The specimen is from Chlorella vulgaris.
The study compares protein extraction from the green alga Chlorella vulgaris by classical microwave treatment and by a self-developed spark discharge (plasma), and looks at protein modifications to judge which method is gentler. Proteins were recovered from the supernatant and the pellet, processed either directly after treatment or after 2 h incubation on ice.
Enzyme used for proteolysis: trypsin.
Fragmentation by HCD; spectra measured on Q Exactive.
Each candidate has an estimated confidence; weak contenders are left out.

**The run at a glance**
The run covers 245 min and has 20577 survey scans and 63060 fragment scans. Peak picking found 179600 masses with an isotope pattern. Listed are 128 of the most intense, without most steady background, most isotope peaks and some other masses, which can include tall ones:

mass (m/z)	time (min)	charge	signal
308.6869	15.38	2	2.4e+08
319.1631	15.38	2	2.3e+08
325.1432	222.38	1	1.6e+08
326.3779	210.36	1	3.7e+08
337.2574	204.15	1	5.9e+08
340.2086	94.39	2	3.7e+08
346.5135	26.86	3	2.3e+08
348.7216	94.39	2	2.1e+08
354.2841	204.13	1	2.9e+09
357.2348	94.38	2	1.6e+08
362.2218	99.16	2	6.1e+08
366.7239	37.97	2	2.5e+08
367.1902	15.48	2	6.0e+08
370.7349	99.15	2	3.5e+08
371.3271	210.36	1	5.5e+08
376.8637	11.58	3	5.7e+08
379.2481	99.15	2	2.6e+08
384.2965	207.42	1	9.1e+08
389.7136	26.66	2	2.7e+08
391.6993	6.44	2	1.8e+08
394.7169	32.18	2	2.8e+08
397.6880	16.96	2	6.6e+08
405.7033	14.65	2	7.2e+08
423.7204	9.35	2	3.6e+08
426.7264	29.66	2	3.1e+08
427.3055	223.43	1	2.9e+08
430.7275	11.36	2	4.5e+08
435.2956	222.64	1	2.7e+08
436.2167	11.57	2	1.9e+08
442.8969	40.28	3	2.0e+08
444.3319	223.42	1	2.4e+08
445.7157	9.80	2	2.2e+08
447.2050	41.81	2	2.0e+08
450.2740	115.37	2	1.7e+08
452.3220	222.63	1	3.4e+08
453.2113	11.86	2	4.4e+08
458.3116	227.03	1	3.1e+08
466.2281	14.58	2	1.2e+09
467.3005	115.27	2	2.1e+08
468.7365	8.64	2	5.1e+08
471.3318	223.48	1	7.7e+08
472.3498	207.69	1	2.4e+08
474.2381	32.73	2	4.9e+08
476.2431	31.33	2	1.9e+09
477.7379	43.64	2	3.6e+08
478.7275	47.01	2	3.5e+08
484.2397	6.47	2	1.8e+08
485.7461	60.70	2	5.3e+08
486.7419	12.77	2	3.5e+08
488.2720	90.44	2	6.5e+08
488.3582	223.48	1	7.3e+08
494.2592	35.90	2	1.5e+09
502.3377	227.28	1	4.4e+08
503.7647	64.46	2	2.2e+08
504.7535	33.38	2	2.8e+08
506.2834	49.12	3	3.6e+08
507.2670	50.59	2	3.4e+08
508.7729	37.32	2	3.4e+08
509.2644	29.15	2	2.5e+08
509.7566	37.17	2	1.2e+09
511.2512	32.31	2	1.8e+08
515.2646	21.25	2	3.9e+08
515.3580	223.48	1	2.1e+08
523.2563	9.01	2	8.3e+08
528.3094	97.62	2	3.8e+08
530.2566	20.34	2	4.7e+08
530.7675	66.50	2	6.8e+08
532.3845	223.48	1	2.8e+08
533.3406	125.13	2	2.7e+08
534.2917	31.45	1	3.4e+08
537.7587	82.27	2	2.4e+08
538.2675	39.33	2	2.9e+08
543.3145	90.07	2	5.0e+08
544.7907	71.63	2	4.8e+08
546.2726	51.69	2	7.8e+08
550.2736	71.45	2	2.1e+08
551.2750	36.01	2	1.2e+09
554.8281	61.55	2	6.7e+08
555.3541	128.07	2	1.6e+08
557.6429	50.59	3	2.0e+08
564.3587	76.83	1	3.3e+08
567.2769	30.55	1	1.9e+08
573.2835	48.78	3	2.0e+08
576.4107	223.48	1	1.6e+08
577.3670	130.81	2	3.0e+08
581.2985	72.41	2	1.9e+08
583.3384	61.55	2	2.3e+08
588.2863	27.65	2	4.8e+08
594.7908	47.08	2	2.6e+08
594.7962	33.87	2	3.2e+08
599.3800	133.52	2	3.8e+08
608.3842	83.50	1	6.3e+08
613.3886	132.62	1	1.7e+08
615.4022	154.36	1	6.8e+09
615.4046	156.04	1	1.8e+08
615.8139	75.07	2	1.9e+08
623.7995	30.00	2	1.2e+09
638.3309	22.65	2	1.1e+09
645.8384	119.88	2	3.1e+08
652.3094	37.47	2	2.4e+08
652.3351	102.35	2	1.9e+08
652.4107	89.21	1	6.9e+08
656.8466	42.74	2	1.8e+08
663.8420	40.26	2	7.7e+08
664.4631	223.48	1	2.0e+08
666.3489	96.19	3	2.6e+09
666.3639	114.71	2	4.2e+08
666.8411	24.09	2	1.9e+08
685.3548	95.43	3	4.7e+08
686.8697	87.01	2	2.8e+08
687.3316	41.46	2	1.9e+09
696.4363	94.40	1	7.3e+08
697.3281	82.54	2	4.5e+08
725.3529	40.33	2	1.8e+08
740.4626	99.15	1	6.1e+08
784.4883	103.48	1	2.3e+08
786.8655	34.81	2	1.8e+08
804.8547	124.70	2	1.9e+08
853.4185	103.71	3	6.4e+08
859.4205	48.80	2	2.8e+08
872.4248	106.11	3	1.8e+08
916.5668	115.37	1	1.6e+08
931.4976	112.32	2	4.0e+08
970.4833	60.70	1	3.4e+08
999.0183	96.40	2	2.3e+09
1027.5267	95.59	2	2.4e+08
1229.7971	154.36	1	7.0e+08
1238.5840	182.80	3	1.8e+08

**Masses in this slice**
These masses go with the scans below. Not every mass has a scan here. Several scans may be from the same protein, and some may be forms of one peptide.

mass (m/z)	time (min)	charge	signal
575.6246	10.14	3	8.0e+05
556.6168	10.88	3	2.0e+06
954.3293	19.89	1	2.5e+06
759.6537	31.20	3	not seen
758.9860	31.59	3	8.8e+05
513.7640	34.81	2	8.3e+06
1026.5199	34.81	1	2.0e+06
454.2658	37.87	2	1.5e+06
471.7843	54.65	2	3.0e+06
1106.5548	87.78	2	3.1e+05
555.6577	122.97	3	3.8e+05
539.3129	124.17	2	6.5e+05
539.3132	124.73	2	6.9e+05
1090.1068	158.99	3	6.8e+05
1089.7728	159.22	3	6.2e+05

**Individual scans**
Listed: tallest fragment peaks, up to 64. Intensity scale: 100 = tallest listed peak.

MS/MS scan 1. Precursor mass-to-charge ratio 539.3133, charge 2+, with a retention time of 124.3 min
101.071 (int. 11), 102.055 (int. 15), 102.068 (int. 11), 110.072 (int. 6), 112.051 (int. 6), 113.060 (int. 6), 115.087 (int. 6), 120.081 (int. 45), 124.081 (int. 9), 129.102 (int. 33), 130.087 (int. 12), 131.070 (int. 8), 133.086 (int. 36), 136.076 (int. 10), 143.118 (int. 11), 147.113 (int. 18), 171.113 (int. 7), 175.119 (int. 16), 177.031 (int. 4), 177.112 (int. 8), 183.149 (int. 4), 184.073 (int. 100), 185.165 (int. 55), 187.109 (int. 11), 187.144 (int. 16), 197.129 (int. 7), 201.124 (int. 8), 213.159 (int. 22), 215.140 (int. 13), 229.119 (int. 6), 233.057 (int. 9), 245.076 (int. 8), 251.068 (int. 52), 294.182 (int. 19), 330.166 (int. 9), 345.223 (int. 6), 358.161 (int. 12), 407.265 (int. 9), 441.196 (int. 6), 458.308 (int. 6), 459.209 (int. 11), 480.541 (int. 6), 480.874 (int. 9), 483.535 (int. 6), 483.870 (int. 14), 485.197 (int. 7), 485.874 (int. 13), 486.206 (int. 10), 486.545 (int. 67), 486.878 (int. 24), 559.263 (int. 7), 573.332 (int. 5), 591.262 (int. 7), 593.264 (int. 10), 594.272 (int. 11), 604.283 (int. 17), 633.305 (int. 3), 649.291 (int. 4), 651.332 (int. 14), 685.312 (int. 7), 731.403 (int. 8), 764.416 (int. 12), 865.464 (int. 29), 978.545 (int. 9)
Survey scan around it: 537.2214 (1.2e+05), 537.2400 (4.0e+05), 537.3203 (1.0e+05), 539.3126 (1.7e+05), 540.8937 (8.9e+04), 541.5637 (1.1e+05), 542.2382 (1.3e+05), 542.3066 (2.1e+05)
Proposed peptide: VLTLDELFK - confident
Identified fragments:
  102.055 imm(E)
  120.081 imm(F)
  129.102 y1-H2O+
  130.087 y1-NH3+
  147.113 y1+
  185.165 a2+
  213.159 b2+
  294.182 y2+
  330.166 internal TLD
  358.161 internal LDE
  407.265 y3+
  459.209 internal TLDE
  651.332 y5+
  764.416 y6+
  865.464 y7+
  978.545 y8+

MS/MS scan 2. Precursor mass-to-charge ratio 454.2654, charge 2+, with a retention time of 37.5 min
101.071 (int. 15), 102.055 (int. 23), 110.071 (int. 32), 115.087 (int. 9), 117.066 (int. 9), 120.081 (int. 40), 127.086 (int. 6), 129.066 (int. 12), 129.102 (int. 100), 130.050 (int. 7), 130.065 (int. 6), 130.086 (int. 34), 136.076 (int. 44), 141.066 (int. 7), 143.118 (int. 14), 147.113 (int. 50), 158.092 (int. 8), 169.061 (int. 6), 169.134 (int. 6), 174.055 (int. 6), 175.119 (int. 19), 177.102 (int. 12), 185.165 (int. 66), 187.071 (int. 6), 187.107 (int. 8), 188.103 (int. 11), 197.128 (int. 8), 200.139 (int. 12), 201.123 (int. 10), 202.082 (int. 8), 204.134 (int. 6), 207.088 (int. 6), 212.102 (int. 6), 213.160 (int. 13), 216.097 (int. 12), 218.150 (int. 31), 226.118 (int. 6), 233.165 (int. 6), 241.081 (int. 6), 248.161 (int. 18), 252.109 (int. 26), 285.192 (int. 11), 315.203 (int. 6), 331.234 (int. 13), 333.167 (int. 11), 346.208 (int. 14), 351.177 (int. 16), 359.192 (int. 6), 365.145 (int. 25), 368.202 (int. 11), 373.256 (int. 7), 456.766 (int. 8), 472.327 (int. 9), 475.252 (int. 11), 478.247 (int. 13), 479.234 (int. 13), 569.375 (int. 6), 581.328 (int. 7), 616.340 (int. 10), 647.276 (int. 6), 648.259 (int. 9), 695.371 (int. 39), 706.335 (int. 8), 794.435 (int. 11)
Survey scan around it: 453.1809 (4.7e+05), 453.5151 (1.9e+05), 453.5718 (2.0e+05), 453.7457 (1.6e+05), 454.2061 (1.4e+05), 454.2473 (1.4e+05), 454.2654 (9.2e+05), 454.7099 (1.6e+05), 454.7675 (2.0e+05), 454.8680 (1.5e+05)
Proposed peptide: LVNSYIAK - confident
Identified fragments:
  129.102 y1-H2O+
  130.086 y1-NH3+
  136.076 imm(Y)
  147.113 y1+
  185.165 a2+
  200.139 y2-H2O+
  201.123 y2-NH3+
  213.160 b2+
  218.150 y2+
  331.234 y3+
  365.145 internal NSY
  581.328 y5+
  695.371 y6+
  794.435 y7+

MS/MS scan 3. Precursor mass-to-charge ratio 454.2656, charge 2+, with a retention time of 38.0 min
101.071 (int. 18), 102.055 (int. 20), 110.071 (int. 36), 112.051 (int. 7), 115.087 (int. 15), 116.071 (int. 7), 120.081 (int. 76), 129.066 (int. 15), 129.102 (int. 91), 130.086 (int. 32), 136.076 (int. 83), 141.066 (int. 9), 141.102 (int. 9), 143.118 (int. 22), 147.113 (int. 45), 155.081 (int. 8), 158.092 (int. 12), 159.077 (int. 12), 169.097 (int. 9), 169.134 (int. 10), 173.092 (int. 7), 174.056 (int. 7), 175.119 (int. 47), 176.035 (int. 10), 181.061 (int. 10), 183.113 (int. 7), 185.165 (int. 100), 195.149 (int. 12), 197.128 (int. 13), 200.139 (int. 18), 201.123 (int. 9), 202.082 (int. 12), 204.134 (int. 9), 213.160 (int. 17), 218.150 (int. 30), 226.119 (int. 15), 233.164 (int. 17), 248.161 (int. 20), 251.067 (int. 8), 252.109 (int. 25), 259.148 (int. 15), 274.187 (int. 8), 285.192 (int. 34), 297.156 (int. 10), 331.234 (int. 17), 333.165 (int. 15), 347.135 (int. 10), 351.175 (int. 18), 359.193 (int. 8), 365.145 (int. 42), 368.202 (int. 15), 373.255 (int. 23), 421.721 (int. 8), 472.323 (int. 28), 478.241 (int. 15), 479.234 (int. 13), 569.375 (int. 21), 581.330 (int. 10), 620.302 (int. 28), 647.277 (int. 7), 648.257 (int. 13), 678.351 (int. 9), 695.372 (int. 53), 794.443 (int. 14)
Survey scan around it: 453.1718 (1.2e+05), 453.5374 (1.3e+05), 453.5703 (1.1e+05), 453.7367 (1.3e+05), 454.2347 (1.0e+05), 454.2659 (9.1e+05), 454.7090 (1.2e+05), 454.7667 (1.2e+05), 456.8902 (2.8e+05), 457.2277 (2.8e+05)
The same precursor as scan 2. Shared peaks include that scan's b2+, y1+, y2+, y3+, y5+, y6+ and y7+.
Proposed peptide: LVNSYIAK - confident
Identified fragments:
  129.102 y1-H2O+
  130.086 y1-NH3+
  136.076 imm(Y)
  147.113 y1+
  185.165 a2+
  195.149 b2-H2O+
  200.139 y2-H2O+
  201.123 y2-NH3+
  213.160 b2+
  218.150 y2+
  331.234 y3+
  347.135 internal NSY-H2O
  365.145 internal NSY
  581.330 y5+
  678.351 y6-NH3+
  695.372 y6+
  794.443 y7+

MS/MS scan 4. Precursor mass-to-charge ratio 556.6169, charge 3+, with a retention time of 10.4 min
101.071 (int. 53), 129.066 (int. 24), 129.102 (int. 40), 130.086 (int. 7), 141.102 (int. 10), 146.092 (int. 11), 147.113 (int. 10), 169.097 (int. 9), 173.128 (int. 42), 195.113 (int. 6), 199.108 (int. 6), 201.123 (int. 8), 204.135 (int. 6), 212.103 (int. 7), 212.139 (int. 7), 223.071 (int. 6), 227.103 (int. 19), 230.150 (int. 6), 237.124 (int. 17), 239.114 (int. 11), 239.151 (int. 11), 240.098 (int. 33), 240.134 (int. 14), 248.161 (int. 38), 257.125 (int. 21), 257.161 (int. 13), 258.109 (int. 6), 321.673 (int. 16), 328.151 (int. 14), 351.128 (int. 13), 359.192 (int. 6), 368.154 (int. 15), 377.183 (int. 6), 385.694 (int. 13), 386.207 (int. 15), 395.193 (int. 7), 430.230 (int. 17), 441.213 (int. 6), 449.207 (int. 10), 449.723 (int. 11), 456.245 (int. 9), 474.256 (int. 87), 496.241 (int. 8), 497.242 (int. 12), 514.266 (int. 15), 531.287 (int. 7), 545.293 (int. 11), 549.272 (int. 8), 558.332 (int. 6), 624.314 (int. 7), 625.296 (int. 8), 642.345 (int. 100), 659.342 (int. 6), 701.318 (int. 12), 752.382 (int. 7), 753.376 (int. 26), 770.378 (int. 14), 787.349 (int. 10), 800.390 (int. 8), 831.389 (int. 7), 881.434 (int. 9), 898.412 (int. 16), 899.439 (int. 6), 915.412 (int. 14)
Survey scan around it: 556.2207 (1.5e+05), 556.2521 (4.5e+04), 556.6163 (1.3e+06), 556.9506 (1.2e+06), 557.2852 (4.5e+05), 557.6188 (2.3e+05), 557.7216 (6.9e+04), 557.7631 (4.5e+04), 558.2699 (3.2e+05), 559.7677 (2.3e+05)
Proposed peptide: KQEQQQQQPAPETK - confident
Identified fragments:
  101.071 imm(Q)
  129.102 y1-H2O+
  130.086 y1-NH3+
  141.102 internal PA-CO
  147.113 y1+
  169.097 internal PA
  199.108 internal PE-CO
  227.103 internal PE
  230.150 y2-H2O+
  239.151 b2-H2O+
  240.098 internal QE-H2O
  240.134 b2-NH3+
  248.161 y2+
  257.125 internal QQ
  257.161 b2+
  258.109 internal QE
  321.673 y6++
  328.151 internal PET
  359.192 y3-H2O+
  377.183 b6-NH3++
  385.694 b6++
  386.207 b3+
  395.193 internal PAPE
  441.213 b7-NH3++
  449.723 b7++
  456.245 y4-H2O+
  474.256 y4+
  496.241 internal PAPET
  514.266 b4+
  545.293 y5+
  624.314 b5-H2O+
  625.296 b5-NH3+
  642.345 y6+
  753.376 y7-NH3+
  770.378 b6+
  881.434 y8-NH3+

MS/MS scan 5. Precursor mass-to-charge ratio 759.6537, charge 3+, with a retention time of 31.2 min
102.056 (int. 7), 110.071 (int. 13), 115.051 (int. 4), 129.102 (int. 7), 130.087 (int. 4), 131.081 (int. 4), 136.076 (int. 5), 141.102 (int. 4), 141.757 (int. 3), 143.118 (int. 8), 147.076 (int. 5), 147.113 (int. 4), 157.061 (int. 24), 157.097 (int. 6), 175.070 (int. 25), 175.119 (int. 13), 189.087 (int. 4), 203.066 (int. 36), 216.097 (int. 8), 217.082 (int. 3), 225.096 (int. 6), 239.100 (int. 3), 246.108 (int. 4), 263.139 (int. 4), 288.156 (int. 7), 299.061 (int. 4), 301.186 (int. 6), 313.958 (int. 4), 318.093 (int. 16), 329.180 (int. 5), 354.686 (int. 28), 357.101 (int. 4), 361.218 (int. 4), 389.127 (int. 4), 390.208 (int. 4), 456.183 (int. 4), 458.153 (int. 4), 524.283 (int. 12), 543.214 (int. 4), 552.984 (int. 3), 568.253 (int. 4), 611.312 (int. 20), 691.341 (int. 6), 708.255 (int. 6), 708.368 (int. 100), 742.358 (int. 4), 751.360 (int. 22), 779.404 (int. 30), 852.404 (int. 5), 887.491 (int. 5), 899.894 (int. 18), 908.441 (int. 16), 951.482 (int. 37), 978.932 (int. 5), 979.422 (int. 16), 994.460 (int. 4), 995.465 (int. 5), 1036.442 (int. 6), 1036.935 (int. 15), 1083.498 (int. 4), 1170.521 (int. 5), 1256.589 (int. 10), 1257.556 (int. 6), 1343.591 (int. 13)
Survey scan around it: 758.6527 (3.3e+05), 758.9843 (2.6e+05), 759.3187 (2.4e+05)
Proposed peptide: SDDGTSGSSHSSSSSEAPSYVSR at M+3 - confident
Identified fragments:
  102.056 imm(E)
  110.071 imm(H)
  136.076 imm(Y)
  175.070 a2+
  175.119 y1+
  189.087 internal TS
  203.066 b2+
  217.082 internal SE
  225.096 internal SH
  246.108 internal GTS
  263.139 internal YV
  318.093 b3+
  354.686 y6++
  357.101 b4-H2O+
  361.218 y3+
  389.127 internal DDGT
  390.208 y7++
  458.153 b5-H2O+
  524.283 y4+
  611.312 y5+
  691.341 y6-NH3+
  708.368 y6+
  779.404 y7+
  899.894 y18++
  908.441 y8+
  978.932 y20++
  995.465 y9+
  1036.442 y21++
  1036.935 y21++ iso1
  1256.589 y12+
  1343.591 y13+

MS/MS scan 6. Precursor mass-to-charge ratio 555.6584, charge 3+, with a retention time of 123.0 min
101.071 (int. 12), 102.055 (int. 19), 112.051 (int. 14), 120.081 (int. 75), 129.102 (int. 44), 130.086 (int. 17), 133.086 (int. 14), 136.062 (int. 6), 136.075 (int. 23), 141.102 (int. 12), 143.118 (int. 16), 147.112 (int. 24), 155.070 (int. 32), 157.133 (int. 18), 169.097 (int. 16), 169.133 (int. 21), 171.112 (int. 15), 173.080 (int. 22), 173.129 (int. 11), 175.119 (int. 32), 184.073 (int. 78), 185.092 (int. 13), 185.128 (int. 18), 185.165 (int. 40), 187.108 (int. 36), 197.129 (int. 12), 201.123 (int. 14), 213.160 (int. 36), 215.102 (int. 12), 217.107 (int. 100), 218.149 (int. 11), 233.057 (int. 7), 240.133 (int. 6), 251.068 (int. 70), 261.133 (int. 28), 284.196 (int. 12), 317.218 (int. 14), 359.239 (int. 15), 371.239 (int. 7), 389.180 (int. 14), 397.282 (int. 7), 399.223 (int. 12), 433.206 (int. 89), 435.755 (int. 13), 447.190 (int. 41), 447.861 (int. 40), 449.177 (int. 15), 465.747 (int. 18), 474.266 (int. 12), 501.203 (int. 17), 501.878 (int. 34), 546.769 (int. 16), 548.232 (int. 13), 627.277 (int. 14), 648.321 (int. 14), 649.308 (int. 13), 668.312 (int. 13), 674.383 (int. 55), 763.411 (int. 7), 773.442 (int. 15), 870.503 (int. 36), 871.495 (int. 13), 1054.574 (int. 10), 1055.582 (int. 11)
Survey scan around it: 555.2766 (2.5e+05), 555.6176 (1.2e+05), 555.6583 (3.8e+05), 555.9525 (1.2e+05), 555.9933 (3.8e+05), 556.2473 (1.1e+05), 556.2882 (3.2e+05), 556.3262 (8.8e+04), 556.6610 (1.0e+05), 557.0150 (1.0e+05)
Proposed peptide: IVLAVDPSPVSLDALR - confident
Identified fragments:
  175.119 y1+
  185.165 a2+
  213.160 b2+
  359.239 y3+
  397.282 b4+
  435.755 y8++
  474.266 y4+
  674.383 y6+
  870.503 y8+

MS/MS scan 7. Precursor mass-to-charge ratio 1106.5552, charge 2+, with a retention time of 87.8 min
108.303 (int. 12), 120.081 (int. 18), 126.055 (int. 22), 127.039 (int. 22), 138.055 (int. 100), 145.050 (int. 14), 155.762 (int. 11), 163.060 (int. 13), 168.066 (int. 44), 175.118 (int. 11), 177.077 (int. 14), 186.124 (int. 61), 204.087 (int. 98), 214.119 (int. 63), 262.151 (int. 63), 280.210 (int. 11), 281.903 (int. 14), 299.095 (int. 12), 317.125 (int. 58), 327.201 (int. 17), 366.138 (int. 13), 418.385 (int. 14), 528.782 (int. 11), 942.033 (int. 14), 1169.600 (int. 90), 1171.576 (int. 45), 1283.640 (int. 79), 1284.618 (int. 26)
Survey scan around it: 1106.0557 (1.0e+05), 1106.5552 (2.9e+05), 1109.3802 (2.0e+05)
Proposed peptide: none found

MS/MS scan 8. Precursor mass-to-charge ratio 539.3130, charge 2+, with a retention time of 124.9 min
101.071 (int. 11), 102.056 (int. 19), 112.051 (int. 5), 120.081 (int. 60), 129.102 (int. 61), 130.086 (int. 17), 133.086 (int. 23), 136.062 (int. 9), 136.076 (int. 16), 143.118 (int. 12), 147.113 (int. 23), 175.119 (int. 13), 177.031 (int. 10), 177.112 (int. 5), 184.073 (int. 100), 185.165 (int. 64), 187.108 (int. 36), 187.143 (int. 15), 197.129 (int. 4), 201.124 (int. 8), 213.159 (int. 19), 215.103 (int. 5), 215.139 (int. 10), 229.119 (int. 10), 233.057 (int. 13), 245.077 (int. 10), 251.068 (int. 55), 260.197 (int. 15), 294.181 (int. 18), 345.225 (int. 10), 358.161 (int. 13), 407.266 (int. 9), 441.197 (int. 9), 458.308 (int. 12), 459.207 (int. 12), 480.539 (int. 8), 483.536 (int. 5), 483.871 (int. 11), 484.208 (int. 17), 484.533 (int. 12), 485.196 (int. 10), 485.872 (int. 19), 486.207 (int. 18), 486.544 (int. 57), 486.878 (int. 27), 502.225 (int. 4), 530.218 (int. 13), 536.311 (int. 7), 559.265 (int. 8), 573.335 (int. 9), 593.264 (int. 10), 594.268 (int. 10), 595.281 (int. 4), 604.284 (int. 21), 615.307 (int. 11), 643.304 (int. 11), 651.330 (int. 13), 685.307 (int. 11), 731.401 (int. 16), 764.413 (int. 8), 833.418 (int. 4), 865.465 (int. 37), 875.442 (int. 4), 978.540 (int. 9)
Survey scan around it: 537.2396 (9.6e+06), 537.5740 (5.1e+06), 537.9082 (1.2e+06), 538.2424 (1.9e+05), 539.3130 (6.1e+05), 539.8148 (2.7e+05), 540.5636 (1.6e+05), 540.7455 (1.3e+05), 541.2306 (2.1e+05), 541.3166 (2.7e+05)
The same precursor as scan 1. The peaks in common include scan 1's b2+, y1+, y2+, y3+, y5+, y6+, y7+ and y8+.
Proposed peptide: VLTLDELFK - confident
Identified fragments:
  102.056 imm(E)
  120.081 imm(F)
  129.102 y1-H2O+
  130.086 y1-NH3+
  147.113 y1+
  185.165 a2+
  213.159 b2+
  294.181 y2+
  358.161 internal LDE
  407.266 y3+
  459.207 internal TLDE
  536.311 y4+
  651.330 y5+
  764.413 y6+
  865.465 y7+
  978.540 y8+

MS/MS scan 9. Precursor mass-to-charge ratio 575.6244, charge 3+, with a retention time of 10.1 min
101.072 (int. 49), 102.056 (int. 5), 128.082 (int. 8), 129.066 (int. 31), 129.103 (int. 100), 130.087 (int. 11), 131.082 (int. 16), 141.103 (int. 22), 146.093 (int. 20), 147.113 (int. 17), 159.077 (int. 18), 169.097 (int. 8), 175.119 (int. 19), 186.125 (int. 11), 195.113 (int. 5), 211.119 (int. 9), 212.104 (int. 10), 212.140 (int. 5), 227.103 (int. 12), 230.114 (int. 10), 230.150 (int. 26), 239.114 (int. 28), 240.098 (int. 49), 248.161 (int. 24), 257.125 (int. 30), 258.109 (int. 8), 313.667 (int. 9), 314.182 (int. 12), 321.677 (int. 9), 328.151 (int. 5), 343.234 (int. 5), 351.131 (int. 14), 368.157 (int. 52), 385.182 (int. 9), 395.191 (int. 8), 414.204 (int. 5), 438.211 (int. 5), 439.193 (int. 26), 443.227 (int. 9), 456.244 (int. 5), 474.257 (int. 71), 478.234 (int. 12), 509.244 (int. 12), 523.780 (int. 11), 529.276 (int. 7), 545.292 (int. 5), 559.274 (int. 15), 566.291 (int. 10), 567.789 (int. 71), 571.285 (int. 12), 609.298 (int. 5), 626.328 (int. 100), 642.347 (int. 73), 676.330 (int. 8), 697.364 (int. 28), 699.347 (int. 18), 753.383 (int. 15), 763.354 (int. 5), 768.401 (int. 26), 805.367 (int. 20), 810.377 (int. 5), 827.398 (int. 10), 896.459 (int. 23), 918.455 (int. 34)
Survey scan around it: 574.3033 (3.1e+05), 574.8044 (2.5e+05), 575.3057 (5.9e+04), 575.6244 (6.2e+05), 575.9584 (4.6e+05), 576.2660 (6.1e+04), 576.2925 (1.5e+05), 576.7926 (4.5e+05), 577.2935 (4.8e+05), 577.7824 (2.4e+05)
Relative to scan 4, this peptide measures about 57.02 Da heavier. Recurring here: that scan's y1+, y2+, y4+, y5+, y6+ and y6++. Shifted by that mass, divided by the ion's charge: scan 4's b2+ to 314.182, b3+ to 443.227, b4+ to 571.285, b6+ to 827.398, b6++ to 414.204.
Proposed peptide: [+57.0215]-KQEQQQQQPAPETK - likely; K[+57.0215]QEQQQQQPAPETK - unlikely
The fragments leave the site open.
Identified fragments for the first candidate:
  101.072 imm(Q)
  102.056 imm(E)
  129.103 y1-H2O+
  130.087 y1-NH3+
  147.113 y1+
  186.125 b1+
  230.150 y2-H2O+
  248.161 y2+
  314.182 b2+
  321.677 y6++
  328.151 internal PET
  385.182 internal QQQ
  395.191 internal PAPE
  414.204 b6++
  443.227 b3+
  456.244 y4-H2O+
  474.257 y4+
  478.234 b7++
  545.292 y5+
  571.285 b4+
  642.347 y6+
  699.347 b5+
  753.383 y7-NH3+
  810.377 b6-NH3+
  827.398 b6+

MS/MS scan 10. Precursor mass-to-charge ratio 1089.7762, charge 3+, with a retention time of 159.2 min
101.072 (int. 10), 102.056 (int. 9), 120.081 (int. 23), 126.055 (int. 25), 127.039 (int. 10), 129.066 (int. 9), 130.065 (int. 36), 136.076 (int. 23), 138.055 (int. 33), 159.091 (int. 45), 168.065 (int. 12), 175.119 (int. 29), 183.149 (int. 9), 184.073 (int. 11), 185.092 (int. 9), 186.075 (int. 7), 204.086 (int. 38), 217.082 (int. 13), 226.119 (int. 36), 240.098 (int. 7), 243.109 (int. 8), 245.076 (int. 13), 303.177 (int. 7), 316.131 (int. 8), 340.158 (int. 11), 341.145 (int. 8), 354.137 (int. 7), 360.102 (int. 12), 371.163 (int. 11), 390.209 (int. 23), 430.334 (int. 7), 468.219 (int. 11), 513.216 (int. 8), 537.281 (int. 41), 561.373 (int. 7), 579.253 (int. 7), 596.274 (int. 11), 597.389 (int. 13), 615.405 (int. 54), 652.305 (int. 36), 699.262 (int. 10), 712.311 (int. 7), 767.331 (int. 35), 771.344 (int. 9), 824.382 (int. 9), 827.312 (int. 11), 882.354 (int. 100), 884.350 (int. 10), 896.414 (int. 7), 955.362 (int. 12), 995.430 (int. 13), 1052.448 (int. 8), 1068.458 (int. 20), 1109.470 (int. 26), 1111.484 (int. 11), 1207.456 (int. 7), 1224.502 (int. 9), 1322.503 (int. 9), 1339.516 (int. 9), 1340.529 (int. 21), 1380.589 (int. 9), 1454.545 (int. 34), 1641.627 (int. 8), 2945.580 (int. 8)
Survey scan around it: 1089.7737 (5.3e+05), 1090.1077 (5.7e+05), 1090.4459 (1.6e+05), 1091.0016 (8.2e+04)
Proposed peptide: DEDPQNQQLWEQDWDDDNIDDDFSQR at M+1 - confident
Identified fragments:
  101.072 imm(Q)
  102.056 imm(E)
  120.081 imm(F)
  159.091 imm(W)
  175.119 y1+
  217.082 a2+
  226.119 internal PQ
  243.109 internal QN
  245.076 b2+
  303.177 y2+
  316.131 internal WE
  340.158 internal PQN
  341.145 internal DPQ
  360.102 b3+
  371.163 internal QNQ
  390.209 y3+
  468.219 internal PQNQ
  537.281 y4+
  596.274 internal PQNQQ
  652.305 y5+
  699.262 b6+
  767.331 y6+
  827.312 b7+
  882.354 y7+
  955.362 b8+
  995.430 y8+
  1068.458 b9+
  1109.470 y9+
  1224.502 y10+
  1322.503 y11-NH3+
  1339.516 y11+
  1340.529 y11+ iso1
  1454.545 y12+

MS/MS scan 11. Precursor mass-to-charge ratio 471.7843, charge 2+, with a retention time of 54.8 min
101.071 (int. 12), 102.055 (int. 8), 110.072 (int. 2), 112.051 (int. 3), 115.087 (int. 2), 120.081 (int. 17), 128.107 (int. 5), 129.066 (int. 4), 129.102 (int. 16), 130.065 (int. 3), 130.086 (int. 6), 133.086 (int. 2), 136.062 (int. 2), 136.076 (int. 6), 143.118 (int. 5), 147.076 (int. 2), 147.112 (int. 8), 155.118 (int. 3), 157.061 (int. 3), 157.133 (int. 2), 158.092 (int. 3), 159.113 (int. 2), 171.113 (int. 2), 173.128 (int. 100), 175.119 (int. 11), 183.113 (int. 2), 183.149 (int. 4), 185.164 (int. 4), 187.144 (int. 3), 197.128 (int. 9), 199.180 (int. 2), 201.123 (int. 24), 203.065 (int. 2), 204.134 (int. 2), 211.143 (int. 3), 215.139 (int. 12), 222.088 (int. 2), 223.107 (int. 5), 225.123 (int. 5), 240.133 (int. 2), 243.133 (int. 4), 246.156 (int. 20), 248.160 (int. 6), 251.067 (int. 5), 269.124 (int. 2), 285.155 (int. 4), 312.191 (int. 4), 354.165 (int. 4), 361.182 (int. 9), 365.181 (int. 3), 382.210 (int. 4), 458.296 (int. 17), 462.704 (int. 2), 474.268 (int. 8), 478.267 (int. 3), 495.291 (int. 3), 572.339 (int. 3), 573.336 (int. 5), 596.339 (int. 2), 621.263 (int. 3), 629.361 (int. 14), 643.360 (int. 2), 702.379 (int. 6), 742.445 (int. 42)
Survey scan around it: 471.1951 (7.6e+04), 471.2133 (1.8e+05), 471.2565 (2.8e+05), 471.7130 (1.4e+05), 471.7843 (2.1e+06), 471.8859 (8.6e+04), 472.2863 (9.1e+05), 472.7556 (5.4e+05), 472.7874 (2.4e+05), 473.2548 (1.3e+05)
Proposed peptide: TVLGNPLTK - confident
Identified fragments:
  129.102 y1-H2O+
  130.086 y1-NH3+
  143.118 internal LG-CO
  147.112 y1+
  171.113 internal LG
  173.128 a2+
  183.113 b2-H2O+
  183.149 internal PL-CO
  187.144 internal LT-CO
  197.128 internal LT-H2O
  201.123 b2+
  211.143 internal PL
  215.139 internal LT
  248.160 y2+
  269.124 internal GNP
  285.155 internal LGN
  312.191 internal PLT
  382.210 internal LGNP
  458.296 y4+
  572.339 y5+
  629.361 y6+
  742.445 y7+

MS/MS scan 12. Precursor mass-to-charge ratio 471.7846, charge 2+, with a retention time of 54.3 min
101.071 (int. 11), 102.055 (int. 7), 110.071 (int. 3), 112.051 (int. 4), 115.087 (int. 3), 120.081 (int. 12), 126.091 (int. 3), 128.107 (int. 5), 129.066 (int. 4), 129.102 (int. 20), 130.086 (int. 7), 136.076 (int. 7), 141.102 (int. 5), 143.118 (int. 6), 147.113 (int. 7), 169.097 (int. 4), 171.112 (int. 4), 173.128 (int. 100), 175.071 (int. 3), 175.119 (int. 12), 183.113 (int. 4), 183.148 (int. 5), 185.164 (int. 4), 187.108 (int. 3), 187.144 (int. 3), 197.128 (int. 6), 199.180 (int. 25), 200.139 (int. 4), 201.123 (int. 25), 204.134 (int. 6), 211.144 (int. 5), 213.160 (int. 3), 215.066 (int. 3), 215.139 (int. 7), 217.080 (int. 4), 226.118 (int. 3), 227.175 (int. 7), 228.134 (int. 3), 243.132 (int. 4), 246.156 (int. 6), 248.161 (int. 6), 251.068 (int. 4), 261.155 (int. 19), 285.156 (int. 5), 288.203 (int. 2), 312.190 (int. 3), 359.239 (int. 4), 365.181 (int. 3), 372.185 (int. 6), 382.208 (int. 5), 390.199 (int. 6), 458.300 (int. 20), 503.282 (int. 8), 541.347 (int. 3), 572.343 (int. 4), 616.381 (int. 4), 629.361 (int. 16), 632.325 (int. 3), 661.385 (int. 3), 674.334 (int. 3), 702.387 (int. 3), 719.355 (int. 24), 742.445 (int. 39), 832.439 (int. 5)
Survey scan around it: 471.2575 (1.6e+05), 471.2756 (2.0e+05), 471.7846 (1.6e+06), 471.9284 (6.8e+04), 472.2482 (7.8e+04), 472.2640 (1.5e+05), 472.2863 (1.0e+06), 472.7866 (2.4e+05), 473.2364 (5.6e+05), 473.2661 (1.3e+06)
Same precursor as scan 11. Recurring here: scan 11's b2+, y1+, y2+, y4+, y5+, y6+ and y7+.
Proposed peptide: TVLGNPLTK - confident
Identified fragments:
  129.102 y1-H2O+
  130.086 y1-NH3+
  143.118 internal LG-CO
  147.113 y1+
  171.112 internal LG
  173.128 a2+
  183.113 b2-H2O+
  183.148 internal PL-CO
  185.164 internal VL-CO
  187.144 internal LT-CO
  197.128 internal LT-H2O
  201.123 b2+
  211.144 internal PL
  213.160 internal VL
  215.139 internal LT
  248.161 y2+
  285.156 internal LGN
  312.190 internal PLT
  382.208 internal LGNP
  458.300 y4+
  572.343 y5+
  629.361 y6+
  742.445 y7+

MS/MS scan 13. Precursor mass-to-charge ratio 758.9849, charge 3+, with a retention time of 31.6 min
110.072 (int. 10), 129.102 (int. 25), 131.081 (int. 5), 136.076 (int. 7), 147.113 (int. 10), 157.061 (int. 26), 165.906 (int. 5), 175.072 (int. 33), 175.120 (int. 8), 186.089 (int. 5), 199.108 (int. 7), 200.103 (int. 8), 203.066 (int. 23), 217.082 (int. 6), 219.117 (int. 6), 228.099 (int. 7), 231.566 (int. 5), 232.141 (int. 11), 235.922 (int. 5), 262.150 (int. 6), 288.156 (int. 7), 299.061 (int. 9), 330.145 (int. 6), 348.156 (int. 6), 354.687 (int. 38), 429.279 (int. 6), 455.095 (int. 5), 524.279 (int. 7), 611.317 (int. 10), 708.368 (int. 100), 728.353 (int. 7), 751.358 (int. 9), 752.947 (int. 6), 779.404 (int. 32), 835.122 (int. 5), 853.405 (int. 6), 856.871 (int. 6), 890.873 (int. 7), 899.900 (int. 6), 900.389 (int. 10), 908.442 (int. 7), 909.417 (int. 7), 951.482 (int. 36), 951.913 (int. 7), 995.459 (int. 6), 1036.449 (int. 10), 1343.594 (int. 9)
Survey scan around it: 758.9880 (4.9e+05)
Proposed peptide: SDDGTSGSSHSSSSSEAPSYVSR at M+1 - confident
Identified fragments:
  110.072 imm(H)
  136.076 imm(Y)
  175.072 a2+
  175.120 y1+
  203.066 b2+
  217.082 internal SE
  262.150 y2+
  330.145 internal PSY-H2O
  348.156 internal PSY
  354.687 y6++
  524.279 y4+
  611.317 y5+
  708.368 y6+
  779.404 y7+
  890.873 y18-H2O++
  899.900 y18++
  908.442 y8+
  995.459 y9+
  1036.449 y21++
  1343.594 y13+

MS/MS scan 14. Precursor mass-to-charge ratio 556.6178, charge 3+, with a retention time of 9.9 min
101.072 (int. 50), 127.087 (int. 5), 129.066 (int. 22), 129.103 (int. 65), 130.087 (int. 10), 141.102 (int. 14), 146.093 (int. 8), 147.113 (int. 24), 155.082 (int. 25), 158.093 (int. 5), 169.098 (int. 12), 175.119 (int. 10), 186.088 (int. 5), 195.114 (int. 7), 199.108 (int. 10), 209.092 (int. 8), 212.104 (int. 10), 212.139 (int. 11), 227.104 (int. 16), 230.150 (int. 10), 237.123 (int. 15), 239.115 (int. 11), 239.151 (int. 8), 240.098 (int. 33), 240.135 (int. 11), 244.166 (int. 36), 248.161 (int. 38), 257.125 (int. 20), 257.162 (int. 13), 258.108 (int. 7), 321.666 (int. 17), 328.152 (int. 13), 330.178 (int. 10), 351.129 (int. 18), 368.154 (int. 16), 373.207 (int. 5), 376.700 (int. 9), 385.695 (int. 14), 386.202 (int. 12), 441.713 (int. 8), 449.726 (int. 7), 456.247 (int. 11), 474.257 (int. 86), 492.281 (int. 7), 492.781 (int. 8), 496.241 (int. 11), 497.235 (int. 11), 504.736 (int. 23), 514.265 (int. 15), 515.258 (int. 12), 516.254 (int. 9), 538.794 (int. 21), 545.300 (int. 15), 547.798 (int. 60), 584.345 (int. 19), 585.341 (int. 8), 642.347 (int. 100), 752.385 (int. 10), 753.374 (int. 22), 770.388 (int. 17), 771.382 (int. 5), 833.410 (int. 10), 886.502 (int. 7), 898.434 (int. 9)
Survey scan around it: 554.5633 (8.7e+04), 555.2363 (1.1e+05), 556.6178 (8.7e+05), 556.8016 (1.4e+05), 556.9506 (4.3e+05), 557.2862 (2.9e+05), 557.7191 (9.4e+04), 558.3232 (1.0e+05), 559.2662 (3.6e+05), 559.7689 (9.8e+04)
Same precursor as scan 4. Shared peaks include that scan's b6+, b6++, b7++, y1+, y2+, y4+, y5+ and y6+.
Proposed peptide: KQEQQQQQPAPETK - confident
Identified fragments:
  101.072 imm(Q)
  129.103 y1-H2O+
  130.087 y1-NH3+
  141.102 internal PA-CO
  147.113 y1+
  169.098 internal PA
  199.108 internal PE-CO
  209.092 internal PE-H2O
  227.104 internal PE
  230.150 y2-H2O+
  239.151 b2-H2O+
  240.098 internal QE-H2O
  240.135 b2-NH3+
  248.161 y2+
  257.125 internal QQ
  257.162 b2+
  258.108 internal QE
  321.666 b5++
  328.152 internal PET
  376.700 y7-H2O++
  385.695 b6++
  386.202 b3+
  449.726 b7++
  456.247 y4-H2O+
  474.257 y4+
  496.241 internal PAPET
  497.235 b4-NH3+
  514.265 b4+
  545.300 y5+
  642.347 y6+
  753.374 y7-NH3+
  770.388 b6+
  898.434 b7+

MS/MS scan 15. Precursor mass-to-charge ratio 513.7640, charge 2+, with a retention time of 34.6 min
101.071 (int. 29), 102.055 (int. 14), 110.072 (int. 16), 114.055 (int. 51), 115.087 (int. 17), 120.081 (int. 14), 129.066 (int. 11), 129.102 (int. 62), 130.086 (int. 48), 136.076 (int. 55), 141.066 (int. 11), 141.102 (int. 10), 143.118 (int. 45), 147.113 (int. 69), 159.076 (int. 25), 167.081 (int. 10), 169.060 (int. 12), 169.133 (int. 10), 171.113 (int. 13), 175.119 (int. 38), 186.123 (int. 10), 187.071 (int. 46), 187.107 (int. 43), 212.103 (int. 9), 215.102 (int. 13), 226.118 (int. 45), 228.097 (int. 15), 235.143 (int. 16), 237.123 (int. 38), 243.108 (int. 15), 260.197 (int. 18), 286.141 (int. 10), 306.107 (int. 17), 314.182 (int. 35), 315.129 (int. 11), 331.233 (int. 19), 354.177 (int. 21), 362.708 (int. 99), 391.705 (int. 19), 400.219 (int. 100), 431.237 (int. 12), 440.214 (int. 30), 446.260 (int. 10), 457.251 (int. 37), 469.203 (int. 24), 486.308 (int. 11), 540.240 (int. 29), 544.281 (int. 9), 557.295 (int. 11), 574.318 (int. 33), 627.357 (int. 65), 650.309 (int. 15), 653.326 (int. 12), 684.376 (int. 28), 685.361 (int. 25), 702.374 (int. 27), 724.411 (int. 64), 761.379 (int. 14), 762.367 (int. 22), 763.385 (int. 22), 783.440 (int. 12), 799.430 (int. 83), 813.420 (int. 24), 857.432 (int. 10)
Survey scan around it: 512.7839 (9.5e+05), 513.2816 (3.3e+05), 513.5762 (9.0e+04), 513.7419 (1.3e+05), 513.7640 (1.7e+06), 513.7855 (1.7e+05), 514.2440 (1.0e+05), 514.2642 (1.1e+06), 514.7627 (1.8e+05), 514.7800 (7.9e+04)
Proposed peptide: [+42.0106]-ANPQQDAIK - confident
Identified fragments:
  101.071 imm(Q)
  114.055 b1+
  129.102 y1-H2O+
  130.086 y1-NH3+
  147.113 y1+
  228.097 b2+
  260.197 y2+
  315.129 internal QDA
  331.233 y3+
  354.177 internal PQQ
  391.705 y7-NH3++
  400.219 y7++
  446.260 y4+
  469.203 internal PQQD
  540.240 internal PQQDA
  557.295 y5-NH3+
  574.318 y5+
  653.326 internal PQQDAI
  702.374 y6+
  799.430 y7+

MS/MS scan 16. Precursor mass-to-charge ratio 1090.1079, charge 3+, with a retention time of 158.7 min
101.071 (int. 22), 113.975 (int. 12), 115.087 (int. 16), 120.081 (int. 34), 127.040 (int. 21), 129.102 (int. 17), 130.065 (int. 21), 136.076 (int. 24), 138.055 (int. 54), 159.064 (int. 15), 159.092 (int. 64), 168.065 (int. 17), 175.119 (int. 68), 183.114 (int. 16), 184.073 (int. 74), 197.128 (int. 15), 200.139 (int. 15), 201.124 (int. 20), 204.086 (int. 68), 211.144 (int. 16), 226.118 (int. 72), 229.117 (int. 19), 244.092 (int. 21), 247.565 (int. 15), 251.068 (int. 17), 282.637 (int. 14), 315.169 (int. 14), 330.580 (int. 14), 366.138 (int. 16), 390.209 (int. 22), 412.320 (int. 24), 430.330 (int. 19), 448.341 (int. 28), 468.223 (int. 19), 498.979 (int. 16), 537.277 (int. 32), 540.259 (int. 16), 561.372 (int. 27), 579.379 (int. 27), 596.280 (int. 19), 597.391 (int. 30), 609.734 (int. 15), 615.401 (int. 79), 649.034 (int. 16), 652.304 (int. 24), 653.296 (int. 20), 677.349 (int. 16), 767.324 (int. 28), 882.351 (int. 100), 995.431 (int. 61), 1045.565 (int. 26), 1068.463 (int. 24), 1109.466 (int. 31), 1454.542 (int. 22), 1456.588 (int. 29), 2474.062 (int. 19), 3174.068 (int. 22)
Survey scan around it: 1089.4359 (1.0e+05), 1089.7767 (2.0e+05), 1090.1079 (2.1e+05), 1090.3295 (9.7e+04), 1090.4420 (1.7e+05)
Proposed peptide: DEDPQNQQLWEQDWDDDNIDDDFSQR at M+2 - probable
Identified fragments:
  101.071 imm(Q)
  120.081 imm(F)
  159.092 imm(W)
  175.119 y1+
  390.209 y3+
  537.277 y4+
  652.304 y5+
  767.324 y6+
  882.351 y7+
  995.431 y8+
  1068.463 b9+
  1109.466 y9+
  1454.542 y12+

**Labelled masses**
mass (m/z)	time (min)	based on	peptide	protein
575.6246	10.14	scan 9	[+57.0215]-KQEQQQQQPAPETK (site uncertain)	26S proteasome complex subunit SEM1 (A0A9D4TEI8)
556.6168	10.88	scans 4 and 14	KQEQQQQQPAPETK	26S proteasome complex subunit SEM1 (A0A9D4TEI8)
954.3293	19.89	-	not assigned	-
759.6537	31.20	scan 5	SDDGTSGSSHSSSSSEAPSYVSR at M+3	Uncharacterized protein (A0A9D4Z1L5)
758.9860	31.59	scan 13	SDDGTSGSSHSSSSSEAPSYVSR at M+1	Uncharacterized protein (A0A9D4Z1L5)
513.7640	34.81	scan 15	[+42.0106]-ANPQQDAIK	26S proteasome complex subunit SEM1 (A0A9D4TEI8)
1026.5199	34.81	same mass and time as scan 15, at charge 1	[+42.0106]-ANPQQDAIK	26S proteasome complex subunit SEM1 (A0A9D4TEI8)
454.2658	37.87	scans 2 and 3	LVNSYIAK	Uncharacterized protein (A0A9D4Z1L5)
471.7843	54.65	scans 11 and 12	TVLGNPLTK	Uncharacterized protein (A0A9D4Z1L5)
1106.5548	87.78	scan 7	not assigned	-
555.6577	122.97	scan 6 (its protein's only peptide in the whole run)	IVLAVDPSPVSLDALR	UspA domain-containing protein (A0A9D4Z049) (rests on one peptide)
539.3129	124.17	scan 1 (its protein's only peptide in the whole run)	VLTLDELFK	SAP domain-containing protein (A0A9D4TMY0) (rests on one peptide)
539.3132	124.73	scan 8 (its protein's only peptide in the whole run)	VLTLDELFK	SAP domain-containing protein (A0A9D4TMY0) (rests on one peptide)
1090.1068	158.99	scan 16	DEDPQNQQLWEQDWDDDNIDDDFSQR at M+2	26S proteasome complex subunit SEM1 (A0A9D4TEI8)
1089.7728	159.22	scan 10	DEDPQNQQLWEQDWDDDNIDDDFSQR at M+1	26S proteasome complex subunit SEM1 (A0A9D4TEI8)

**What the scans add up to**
- Scans 2, 3, 5, 11, 12 and 13: 3 peptides of Uncharacterized protein (D9Q98_000482, A0A9D4Z1L5). These scans cover residues 90-112, 145-153 and 159-166 of its 167 residues.
- Scans 4, 9, 10, 14, 15 and 16: 3 peptides of 26S proteasome complex subunit SEM1 (D9Q98_010638, A0A9D4TEI8). These scans cover residues 2-10, 32-57 and 70-83 of its 83 residues.